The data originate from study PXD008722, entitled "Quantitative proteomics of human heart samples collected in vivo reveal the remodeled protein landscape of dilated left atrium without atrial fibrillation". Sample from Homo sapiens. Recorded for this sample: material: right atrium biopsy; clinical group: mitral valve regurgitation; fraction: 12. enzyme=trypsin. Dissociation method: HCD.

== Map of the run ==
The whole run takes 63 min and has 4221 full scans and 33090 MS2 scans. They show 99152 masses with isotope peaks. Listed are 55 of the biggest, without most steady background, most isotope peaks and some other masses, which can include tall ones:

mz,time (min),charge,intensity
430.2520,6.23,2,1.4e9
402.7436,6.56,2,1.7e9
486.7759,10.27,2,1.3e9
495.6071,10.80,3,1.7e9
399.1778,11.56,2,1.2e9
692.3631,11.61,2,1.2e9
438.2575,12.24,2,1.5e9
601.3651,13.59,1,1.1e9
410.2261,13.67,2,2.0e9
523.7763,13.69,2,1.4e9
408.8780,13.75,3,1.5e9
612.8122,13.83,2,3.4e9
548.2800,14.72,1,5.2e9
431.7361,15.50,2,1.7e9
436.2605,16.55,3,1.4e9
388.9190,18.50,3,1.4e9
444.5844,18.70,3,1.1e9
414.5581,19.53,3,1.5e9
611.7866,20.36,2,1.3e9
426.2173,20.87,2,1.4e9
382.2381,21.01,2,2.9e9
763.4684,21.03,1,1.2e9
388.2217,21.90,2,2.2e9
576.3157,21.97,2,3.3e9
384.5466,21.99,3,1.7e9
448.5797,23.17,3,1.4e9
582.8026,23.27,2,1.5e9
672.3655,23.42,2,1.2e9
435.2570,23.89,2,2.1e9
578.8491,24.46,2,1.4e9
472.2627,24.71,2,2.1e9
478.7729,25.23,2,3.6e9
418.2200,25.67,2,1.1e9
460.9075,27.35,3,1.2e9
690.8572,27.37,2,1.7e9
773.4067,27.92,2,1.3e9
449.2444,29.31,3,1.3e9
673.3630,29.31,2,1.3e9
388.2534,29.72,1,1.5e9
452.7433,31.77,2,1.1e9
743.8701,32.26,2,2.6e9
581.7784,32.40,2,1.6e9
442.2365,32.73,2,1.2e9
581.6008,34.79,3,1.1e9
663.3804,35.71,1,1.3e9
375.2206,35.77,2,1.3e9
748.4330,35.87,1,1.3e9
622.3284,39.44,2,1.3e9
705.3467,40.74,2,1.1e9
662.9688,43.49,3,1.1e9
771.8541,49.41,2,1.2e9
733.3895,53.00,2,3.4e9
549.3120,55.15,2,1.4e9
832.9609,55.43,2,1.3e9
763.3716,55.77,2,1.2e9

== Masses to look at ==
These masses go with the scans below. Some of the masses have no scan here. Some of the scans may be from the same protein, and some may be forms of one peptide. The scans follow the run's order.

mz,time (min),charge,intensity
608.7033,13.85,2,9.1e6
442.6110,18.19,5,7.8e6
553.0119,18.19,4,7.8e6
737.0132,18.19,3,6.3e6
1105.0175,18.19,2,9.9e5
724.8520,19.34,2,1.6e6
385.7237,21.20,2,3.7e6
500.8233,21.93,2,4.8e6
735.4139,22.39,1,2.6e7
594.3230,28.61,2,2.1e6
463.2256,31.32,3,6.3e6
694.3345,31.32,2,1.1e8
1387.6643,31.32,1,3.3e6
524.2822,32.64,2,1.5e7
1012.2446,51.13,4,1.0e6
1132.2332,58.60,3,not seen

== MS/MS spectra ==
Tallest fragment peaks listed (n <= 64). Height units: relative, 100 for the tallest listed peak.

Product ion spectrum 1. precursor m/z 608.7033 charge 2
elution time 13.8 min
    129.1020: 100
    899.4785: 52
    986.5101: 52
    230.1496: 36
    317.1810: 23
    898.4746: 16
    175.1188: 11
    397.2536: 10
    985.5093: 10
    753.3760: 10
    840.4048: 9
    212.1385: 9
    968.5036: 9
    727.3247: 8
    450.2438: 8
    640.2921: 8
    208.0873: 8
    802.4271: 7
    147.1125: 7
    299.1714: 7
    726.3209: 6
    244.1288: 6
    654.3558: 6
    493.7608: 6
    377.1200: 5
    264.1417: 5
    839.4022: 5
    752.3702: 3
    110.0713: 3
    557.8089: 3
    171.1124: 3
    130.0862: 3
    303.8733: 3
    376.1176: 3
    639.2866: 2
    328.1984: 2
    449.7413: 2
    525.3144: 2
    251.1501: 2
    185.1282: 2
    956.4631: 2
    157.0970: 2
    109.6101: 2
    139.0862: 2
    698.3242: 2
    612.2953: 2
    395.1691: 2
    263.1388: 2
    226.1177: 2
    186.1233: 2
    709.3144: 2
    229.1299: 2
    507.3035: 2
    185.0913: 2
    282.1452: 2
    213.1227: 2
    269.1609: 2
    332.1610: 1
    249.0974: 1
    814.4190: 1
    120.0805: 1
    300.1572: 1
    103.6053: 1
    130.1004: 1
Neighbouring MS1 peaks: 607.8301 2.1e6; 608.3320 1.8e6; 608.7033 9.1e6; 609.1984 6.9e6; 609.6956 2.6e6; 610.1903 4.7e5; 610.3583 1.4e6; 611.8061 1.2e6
Peptide call: no peptide assigned

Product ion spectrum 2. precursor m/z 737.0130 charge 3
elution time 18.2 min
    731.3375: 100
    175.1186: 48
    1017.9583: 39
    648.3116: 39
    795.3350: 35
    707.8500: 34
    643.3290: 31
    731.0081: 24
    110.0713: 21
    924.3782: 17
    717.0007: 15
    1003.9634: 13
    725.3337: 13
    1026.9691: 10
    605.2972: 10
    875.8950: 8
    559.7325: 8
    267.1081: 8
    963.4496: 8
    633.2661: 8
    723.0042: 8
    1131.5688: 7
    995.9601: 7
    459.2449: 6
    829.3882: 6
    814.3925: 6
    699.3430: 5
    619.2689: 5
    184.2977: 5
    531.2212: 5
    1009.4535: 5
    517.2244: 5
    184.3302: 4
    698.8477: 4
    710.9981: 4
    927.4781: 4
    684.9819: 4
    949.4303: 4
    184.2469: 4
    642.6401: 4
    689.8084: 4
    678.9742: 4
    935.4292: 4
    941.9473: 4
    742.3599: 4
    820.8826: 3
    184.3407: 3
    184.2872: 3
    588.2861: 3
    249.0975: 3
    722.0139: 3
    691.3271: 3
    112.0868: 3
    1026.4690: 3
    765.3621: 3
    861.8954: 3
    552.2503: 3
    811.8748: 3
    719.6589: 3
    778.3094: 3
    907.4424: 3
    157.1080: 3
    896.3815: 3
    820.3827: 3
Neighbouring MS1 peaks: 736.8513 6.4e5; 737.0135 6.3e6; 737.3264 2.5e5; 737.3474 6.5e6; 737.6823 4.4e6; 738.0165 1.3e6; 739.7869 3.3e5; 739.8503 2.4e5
Peptide call: HEERQDEHGFISREFHR
ID confidence: firm
Not ruled out: none
Fragment annotation:
110.0713 imm H
112.0868 imm R-NH3
157.1080 y1-H2O
175.1186 y1
249.0975 b2-H2O
267.1081 b2
459.2449 y3
531.2212 b8++
552.2503 b4
559.7325 b9++
588.2861 y4
605.2972 y14+++
633.2661 b10++
643.3290 y10++
648.3116 y15+++
689.8084 b11++
691.3271 y16+++
698.8477 y11-H2O++
699.3430 y11-NH3++
707.8500 y11++
731.0081 precursor-H2O+++
731.3375 precursor-NH3+++
765.3621 y12++
778.3094 b6-NH3
795.3350 b6
814.3925 y6-NH3
820.3827 y13-H2O++
820.8826 y13-NH3++
829.3882 y13++
875.8950 b14++
896.3815 a7
907.4424 y14++
924.3782 b7
927.4781 y7-NH3
949.4303 b15++
963.4496 y15-NH3++
1009.4535 b16-NH3++
1017.9583 b16++
1131.5688 y9-NH3

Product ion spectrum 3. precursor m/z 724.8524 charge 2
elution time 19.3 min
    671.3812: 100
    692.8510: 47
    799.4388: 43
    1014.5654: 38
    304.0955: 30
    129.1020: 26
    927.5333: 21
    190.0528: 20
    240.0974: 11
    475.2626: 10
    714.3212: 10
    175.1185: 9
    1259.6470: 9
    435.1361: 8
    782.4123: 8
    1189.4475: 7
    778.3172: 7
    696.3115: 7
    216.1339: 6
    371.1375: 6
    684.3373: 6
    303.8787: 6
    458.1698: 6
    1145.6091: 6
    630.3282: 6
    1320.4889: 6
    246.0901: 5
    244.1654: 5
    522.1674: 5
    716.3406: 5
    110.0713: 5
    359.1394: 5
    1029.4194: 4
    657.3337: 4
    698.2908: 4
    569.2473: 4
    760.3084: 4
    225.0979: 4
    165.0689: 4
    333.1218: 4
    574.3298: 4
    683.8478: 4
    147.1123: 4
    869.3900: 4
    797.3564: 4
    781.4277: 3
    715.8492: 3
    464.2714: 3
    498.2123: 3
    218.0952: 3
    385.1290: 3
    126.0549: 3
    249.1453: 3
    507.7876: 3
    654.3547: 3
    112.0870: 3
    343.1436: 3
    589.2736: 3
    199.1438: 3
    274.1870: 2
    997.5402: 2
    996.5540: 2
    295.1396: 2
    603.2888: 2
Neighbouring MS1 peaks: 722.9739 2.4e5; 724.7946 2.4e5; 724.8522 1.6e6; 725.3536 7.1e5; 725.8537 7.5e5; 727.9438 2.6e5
Peptide call: (+42.01)-M(+15.99)NMSKQPVSNVR
ID confidence: firm
Not ruled out: none
Fragment annotation:
112.0870 imm R-NH3
175.1185 y1
190.0528 b1
216.1339 internal-SK
218.0952 internal-NM-CO
240.0974 b2-CH4SO
246.0901 internal-NM
274.1870 y2
304.0955 b2
333.1218 internal-NMS
371.1375 b3-CH4SO
435.1361 b3
458.1698 b4-CH4SO
464.2714 y8++
475.2626 y4
507.7876 y9++
522.1674 b4
574.3298 y5
630.3282 y11++
654.3547 y6-NH3
671.3812 y6
692.8510 precursor-CH4SO++
714.3212 b6-CH4SO
715.8492 precursor-H2O++
716.3406 precursor-NH3++
760.3084 b6-H2O
778.3172 b6
781.4277 y7-H2O
782.4123 y7-NH3
799.4388 y7
927.5333 y8
996.5540 y9-H2O
997.5402 y9-NH3
1014.5654 y9
1145.6091 y10
1259.6470 y11

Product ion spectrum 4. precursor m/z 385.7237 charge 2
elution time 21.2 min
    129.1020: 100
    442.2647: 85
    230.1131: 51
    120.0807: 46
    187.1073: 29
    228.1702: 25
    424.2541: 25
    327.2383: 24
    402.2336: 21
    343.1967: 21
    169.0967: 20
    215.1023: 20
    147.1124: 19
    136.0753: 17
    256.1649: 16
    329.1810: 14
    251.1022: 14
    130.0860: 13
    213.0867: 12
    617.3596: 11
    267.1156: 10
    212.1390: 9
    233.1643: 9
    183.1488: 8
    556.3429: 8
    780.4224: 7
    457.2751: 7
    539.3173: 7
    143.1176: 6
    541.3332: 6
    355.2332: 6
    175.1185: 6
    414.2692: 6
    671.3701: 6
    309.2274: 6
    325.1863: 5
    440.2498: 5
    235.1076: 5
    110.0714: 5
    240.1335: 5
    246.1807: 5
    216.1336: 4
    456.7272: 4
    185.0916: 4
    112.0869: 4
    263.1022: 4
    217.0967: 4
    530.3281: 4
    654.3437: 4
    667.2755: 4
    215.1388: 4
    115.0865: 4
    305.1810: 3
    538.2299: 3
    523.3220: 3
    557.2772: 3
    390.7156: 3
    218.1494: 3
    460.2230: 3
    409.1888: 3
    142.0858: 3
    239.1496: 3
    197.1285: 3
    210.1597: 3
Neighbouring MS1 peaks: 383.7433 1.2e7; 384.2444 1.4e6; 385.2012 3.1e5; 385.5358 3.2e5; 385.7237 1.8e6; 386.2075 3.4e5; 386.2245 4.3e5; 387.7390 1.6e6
Peptide call: VDVKVPN
ID confidence: firm
Not ruled out: none
Fragment annotation:
187.1073 a2
213.0867 y2-NH3
215.1023 b2
230.1131 y2
327.2383 internal-VKV
329.1810 y3
343.1967 internal-DVK
414.2692 a4
424.2541 b4-H2O
440.2498 y4-NH3
442.2647 b4
457.2751 y4
523.3220 b5-H2O
539.3173 y5-NH3
541.3332 b5
556.3429 y5
654.3437 y6-NH3
671.3701 y6

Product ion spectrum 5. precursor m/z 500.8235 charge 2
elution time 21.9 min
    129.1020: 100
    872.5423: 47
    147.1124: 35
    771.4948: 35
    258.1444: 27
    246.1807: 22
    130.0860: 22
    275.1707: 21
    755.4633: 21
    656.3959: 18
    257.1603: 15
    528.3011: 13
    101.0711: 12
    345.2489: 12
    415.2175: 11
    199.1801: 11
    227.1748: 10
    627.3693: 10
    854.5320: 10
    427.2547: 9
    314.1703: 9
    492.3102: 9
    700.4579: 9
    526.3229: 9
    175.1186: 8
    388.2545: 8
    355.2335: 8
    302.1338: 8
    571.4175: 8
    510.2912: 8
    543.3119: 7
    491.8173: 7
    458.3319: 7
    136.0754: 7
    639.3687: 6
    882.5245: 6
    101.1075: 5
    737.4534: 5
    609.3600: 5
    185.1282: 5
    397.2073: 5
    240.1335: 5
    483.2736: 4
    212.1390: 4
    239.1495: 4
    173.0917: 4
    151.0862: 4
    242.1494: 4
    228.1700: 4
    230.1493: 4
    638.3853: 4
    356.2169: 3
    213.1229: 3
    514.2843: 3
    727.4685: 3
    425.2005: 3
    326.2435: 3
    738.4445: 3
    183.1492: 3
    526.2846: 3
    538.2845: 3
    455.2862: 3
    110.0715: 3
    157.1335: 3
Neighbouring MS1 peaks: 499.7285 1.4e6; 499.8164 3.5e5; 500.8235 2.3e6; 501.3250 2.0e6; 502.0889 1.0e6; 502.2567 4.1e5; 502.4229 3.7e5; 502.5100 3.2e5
Peptide call: KTAELLVVK
ID confidence: firm
Not ruled out: none
Fragment annotation:
101.1075 a1
129.1020 y1-H2O
130.0860 y1-NH3
147.1124 y1
173.0917 internal-TA
199.1801 internal-LL-CO
212.1390 b2-H2O
213.1229 b2-NH3
227.1748 internal-LL
228.1700 y2-H2O
230.1493 b2
246.1807 y2
302.1338 internal-TAE
314.1703 internal-AEL
326.2435 internal-LLV
345.2489 y3
356.2169 internal-ELL
415.2175 internal-TAEL
427.2547 internal-AELL
455.2862 internal-ELLV
458.3319 y4
491.8173 precursor-H2O++
492.3102 precursor-NH3++
526.2846 b5-NH3
543.3119 b5
571.4175 y5
638.3853 b6-H2O
639.3687 b6-NH3
656.3959 b6
700.4579 y6
727.4685 a7
737.4534 b7-H2O
738.4445 b7-NH3
755.4633 b7
771.4948 y7
854.5320 b8
872.5423 y8

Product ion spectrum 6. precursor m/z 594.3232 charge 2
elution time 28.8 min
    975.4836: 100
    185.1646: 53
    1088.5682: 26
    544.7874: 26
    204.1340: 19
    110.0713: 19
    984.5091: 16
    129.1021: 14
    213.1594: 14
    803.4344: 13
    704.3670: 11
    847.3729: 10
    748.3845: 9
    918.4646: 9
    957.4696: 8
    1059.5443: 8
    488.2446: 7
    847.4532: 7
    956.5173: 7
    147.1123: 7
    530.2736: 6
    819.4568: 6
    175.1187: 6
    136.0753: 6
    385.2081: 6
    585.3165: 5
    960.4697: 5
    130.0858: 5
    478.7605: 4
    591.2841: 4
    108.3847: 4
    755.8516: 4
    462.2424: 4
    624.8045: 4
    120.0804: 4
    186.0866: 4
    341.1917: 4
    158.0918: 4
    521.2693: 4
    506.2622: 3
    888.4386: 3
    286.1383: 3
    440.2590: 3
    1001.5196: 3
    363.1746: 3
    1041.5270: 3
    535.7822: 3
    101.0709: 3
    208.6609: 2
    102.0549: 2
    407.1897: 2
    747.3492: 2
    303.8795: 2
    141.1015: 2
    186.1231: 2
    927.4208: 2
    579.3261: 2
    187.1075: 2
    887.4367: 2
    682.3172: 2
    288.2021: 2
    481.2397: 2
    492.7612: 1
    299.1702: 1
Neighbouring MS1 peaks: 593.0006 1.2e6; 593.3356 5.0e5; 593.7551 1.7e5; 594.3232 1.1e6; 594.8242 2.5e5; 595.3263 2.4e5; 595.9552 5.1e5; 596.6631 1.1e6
Peptide call: VLGDVIEVHGK, carrying a sodium ion in place of a proton (+21.982 Da) at an undetermined site
ID confidence: good
Not ruled out: none
Fragment annotation:
110.0713 imm H
129.1021 y1-H2O
130.0858 y1-NH3
147.1123 y1
185.1646 a2
186.1231 y2-H2O
187.1075 y2-NH3
204.1340 y2
213.1594 b2
286.1383 internal-LGD
341.1917 y3
385.2081 b4
440.2590 y4
488.2446 y9++
492.7612 b9++
521.2693 b10++
535.7822 y10-H2O++
544.7874 y10++
585.3165 precursor-H2O++
591.2841 y5
704.3670 y6
748.3845 b7
803.4344 y7
819.4568 a8
847.4532 b8
918.4646 y8
956.5173 a9
957.4696 y9-H2O
975.4836 y9
984.5091 b9
1041.5270 b10
1088.5682 y10

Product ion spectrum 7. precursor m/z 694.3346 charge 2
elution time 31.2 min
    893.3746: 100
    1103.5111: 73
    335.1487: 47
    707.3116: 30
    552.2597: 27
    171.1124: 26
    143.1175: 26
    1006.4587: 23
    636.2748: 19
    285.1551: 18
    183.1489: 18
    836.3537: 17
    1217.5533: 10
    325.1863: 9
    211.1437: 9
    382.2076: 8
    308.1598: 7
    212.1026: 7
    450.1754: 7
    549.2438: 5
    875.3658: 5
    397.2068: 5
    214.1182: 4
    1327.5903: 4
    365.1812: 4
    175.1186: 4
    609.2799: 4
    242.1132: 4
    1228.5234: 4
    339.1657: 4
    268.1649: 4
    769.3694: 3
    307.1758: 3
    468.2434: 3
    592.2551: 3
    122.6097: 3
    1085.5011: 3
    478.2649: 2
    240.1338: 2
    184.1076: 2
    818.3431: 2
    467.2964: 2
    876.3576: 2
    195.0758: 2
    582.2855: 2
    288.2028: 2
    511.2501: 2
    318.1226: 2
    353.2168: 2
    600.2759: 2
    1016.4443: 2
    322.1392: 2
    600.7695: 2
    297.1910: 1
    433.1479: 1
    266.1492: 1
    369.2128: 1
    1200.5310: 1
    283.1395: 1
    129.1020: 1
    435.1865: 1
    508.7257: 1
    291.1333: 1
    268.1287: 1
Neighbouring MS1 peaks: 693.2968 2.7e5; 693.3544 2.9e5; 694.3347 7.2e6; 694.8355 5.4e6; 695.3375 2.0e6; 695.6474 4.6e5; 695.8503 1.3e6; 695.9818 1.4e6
Peptide call: AVNPLGEASVDC(+57.02)R
ID confidence: firm
Not ruled out: none
Fragment annotation:
143.1175 a2
171.1124 b2
175.1186 y1
183.1489 internal-PL-CO
184.1076 internal-NP-CO
211.1437 internal-PL
212.1026 internal-NP
214.1182 internal-VN
268.1287 b3-NH3
268.1649 internal-PLG
285.1551 b3
318.1226 y2-NH3
325.1863 internal-NPL
335.1487 y2
365.1812 b4-NH3
382.2076 b4
397.2068 internal-PLGE
433.1479 y3-NH3
450.1754 y3
468.2434 internal-PLGEA
478.2649 b5-NH3
549.2438 y4
552.2597 y10++
600.2759 y11-H2O++
600.7695 y11-NH3++
609.2799 y11++
636.2748 y5
707.3116 y6
818.3431 y7-H2O
836.3537 y7
875.3658 y8-H2O
893.3746 y8
1006.4587 y9
1085.5011 y10-H2O
1103.5111 y10
1200.5310 y11-NH3
1217.5533 y11

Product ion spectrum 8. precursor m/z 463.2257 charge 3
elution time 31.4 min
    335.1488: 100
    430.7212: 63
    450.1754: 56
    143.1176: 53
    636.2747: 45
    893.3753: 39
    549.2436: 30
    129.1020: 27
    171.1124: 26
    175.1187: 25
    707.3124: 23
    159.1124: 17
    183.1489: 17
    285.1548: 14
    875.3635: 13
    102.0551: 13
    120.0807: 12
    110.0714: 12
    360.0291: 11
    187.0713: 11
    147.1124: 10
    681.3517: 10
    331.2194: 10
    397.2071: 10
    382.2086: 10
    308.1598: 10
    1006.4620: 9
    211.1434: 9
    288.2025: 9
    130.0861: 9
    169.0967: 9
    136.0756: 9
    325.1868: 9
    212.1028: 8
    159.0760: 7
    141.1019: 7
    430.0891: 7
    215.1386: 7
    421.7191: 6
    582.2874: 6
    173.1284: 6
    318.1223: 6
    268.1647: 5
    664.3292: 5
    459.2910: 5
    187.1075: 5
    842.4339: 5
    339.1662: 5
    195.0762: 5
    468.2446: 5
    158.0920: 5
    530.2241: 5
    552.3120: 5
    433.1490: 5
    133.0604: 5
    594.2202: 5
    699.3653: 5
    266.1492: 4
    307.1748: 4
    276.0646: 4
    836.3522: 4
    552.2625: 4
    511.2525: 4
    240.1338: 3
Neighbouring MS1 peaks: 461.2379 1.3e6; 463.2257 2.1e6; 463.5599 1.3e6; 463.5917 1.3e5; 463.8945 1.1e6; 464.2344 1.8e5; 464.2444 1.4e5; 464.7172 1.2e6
The same neutral mass as scan 7, in a different charge state and at about the same time. The peaks in common include scan 7's y3, y4, y5, y6, y7, y8, y9 and y10++.
Peptide call: AVNPLGEASVDC(+57.02)R
ID confidence: firm
Not ruled out: none
Fragment annotation:
102.0551 imm E
143.1176 a2
158.0920 y1-NH3
159.0760 internal-AS
159.1124 internal-SV-CO
169.0967 internal-SV-H2O
171.1124 b2
175.1187 y1
183.1489 internal-PL-CO
187.0713 internal-GE
187.1075 internal-SV
211.1434 internal-PL
212.1028 internal-NP
268.1647 internal-PLG
276.0646 internal-DC(+57.02)
285.1548 b3
318.1223 y2-NH3
325.1868 internal-NPL
335.1488 y2
382.2086 b4
397.2071 internal-PLGE
433.1490 y3-NH3
450.1754 y3
468.2446 internal-PLGEA
549.2436 y4
552.2625 y10++
552.3120 b6
636.2747 y5
664.3292 b7-NH3
681.3517 b7
707.3124 y6
836.3522 y7
875.3635 y8-H2O
893.3753 y8
1006.4620 y9

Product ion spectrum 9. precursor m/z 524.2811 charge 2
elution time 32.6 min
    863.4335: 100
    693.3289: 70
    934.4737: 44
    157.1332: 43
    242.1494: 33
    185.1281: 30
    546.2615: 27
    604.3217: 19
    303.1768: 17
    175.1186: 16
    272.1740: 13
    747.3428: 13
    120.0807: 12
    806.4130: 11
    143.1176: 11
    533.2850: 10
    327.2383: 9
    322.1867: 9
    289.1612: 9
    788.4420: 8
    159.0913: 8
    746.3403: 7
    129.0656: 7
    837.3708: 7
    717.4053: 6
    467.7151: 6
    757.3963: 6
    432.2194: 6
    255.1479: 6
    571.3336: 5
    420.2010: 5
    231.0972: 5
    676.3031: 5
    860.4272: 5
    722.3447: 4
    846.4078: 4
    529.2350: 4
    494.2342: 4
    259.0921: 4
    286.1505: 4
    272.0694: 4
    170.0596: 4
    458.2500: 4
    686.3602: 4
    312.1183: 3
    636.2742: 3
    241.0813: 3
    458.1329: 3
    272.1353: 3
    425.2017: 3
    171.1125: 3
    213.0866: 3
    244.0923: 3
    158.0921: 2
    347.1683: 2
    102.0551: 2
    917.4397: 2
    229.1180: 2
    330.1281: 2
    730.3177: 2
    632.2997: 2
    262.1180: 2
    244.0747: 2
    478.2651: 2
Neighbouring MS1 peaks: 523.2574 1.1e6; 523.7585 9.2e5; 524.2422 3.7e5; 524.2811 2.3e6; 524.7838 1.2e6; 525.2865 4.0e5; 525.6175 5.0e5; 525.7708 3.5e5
Peptide call: LAGLFNEQR
ID confidence: firm
Not ruled out: none
Fragment annotation:
102.0551 imm E
120.0807 imm F
129.0656 internal-AG
143.1176 internal-GL-CO
157.1332 a2
158.0921 y1-NH3
171.1125 internal-GL
175.1186 y1
185.1281 b2
242.1494 b3
244.0923 internal-NE
262.1180 internal-FN
286.1505 y2-NH3
303.1768 y2
347.1683 y5++
432.2194 y3
529.2350 y4-NH3
546.2615 y4
676.3031 y5-NH3
693.3289 y5
806.4130 y6
846.4078 y7-NH3
863.4335 y7
917.4397 y8-NH3
934.4737 y8

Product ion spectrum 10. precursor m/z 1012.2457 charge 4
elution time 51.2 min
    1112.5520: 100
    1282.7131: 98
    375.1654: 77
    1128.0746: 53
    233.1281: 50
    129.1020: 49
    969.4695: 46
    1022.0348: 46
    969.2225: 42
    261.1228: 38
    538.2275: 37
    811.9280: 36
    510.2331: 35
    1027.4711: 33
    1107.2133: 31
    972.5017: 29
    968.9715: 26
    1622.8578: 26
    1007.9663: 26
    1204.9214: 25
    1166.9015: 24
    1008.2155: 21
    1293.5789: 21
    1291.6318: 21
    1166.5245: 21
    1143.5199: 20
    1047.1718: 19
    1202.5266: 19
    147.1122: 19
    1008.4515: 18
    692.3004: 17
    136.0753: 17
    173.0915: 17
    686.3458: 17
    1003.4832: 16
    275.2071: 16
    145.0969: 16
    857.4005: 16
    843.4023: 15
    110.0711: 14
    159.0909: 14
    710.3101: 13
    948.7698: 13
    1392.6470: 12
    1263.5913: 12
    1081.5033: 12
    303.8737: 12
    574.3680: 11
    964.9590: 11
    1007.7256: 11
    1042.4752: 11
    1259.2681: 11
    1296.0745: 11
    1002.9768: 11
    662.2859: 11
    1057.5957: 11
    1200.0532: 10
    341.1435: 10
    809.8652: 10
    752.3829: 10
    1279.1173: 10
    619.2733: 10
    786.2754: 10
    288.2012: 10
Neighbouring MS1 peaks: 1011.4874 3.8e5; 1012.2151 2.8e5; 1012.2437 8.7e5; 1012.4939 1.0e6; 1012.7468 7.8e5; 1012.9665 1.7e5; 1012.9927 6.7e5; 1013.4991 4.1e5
Peptide call: ATPYNYPVPVRDDGNMPDVPSHPQDPQGPSLEWLKK isolated at M+1
ID confidence: firm
Not ruled out: none
Fragment annotation:
110.0711 imm H
129.1020 y1-H2O
136.0753 imm Y
145.0969 a2
147.1122 y1
159.0909 imm W
173.0915 b2
233.1281 internal-PY-CO
261.1228 internal-PY
275.2071 y2
341.1435 internal-PQD
375.1654 internal-PYN
538.2275 internal-PYNY
574.3680 y4
662.2859 internal-PSHPQD
692.3004 b6-H2O
710.3101 b6
752.3829 y20+++
811.9280 y14++
968.9715 y34++++
969.2225 y34++++ 13C
969.4695 y34++++ 13C2
972.5017 y17++
1003.4832 b9
1007.7256 precursor-NH3++++
1022.0348 y18++
1042.4752 b19-H2O++
1047.1718 y28+++
1057.5957 y9
1112.5520 y30+++
1128.0746 y20++
1143.5199 b21++
1166.9015 y31+++
1204.9214 y32+++
1259.2681 y33+++
1279.1173 y23++
1282.7131 y11
1291.6318 y34+++
1622.8578 y14

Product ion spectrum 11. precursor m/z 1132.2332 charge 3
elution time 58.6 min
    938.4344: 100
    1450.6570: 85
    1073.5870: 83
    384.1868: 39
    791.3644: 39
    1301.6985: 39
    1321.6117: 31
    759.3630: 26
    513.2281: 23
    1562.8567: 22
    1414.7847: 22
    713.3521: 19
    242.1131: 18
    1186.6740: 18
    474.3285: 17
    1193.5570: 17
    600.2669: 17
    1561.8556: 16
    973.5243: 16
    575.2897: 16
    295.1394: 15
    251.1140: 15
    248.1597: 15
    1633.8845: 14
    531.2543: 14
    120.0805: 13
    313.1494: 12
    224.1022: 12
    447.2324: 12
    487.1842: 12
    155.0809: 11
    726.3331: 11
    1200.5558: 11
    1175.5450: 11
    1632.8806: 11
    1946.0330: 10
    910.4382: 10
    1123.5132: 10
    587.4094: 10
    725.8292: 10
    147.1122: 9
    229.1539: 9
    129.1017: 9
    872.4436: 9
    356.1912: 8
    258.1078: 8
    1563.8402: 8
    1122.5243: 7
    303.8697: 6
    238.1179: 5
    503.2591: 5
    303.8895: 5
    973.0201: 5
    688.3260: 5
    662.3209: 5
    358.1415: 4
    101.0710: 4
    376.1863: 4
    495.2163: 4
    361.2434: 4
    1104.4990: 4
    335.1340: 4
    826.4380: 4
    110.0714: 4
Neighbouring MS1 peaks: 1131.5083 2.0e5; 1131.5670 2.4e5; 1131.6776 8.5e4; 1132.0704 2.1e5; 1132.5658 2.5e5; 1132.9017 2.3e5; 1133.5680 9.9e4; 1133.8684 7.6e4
Peptide call: (+42.01)-AHPVQSEFPSAQEPGSAAFLDLPEMEILLTK
ID confidence: firm
Not ruled out: none
Fragment annotation:
101.0710 imm Q
110.0714 imm H
120.0805 imm F
129.1017 y1-H2O
147.1122 y1
155.0809 internal-PG
224.1022 internal-PGS-H2O
229.1539 y4-NH3++
242.1131 internal-PGS
248.1597 y2
251.1140 b2
258.1078 internal-QE
313.1494 internal-PGSA
358.1415 internal-PEM
361.2434 y3
376.1863 internal-FLD
384.1868 internal-PSAQ
447.2324 b4
474.3285 y4
487.1842 internal-PEME
513.2281 internal-PSAQE
531.2543 internal-PGSAAF
575.2897 b5
587.4094 y5
600.2669 internal-PEMEI
662.3209 b6
688.3260 internal-PVQSEF
713.3521 internal-PEMEIL
725.8292 b13++
726.3331 b13++ 13C
791.3644 b7
910.4382 a8
938.4344 b8
973.0201 y18++
1073.5870 y9
1104.4990 b10-H2O
1122.5243 b10
1175.5450 b11-H2O
1186.6740 y10
1193.5570 b11
1301.6985 y11
1321.6117 b12
1414.7847 y12
1450.6570 b13
1561.8556 y13
1562.8567 y13 13C
1632.8806 y14
1633.8845 y14 13C

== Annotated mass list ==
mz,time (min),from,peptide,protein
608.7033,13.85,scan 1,unlabelled,-
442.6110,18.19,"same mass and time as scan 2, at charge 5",HEERQDEHGFISREFHR,CRYAB
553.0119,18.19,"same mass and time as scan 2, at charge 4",HEERQDEHGFISREFHR,CRYAB
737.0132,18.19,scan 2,HEERQDEHGFISREFHR,CRYAB
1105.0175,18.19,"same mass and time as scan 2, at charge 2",HEERQDEHGFISREFHR,CRYAB
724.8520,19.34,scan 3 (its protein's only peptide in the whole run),(+42.01)-M(+15.99)NMSKQPVSNVR,SMPX (rests on one peptide)
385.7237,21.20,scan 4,VDVKVPN,MYBPHL
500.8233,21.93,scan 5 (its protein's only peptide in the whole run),KTAELLVVK,SLC6A2 (rests on one peptide)
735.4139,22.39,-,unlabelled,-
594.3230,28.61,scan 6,"VLGDVIEVHGK and a sodium ion in place of a proton (+21.982 Da), position not fixed by the fragments",CRYAB
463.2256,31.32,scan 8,AVNPLGEASVDC(+57.02)R,MYBPHL
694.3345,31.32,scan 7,AVNPLGEASVDC(+57.02)R,MYBPHL
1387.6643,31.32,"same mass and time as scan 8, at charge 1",AVNPLGEASVDC(+57.02)R,MYBPHL
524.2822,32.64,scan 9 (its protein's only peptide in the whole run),LAGLFNEQR,HYOU1 (rests on one peptide)
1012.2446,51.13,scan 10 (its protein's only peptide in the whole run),ATPYNYPVPVRDDGNMPDVPSHPQDPQGPSLEWLKK isolated at M+1,NDUFA3 (rests on one peptide)
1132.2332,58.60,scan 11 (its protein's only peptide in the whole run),(+42.01)-AHPVQSEFPSAQEPGSAAFLDLPEMEILLTK,TRARG1 (rests on one peptide)

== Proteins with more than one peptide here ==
- Scans 2 and 6: 2 peptides of Alpha-crystallin B chain (CRYAB, P02511). These scans cover residues 93-120 of its 175 residues.
- Scans 4, 7 and 8: 2 peptides of Myosin-binding protein H-like (MYBPHL, A2RUH7). These scans cover residues 335-354 of its 354 residues.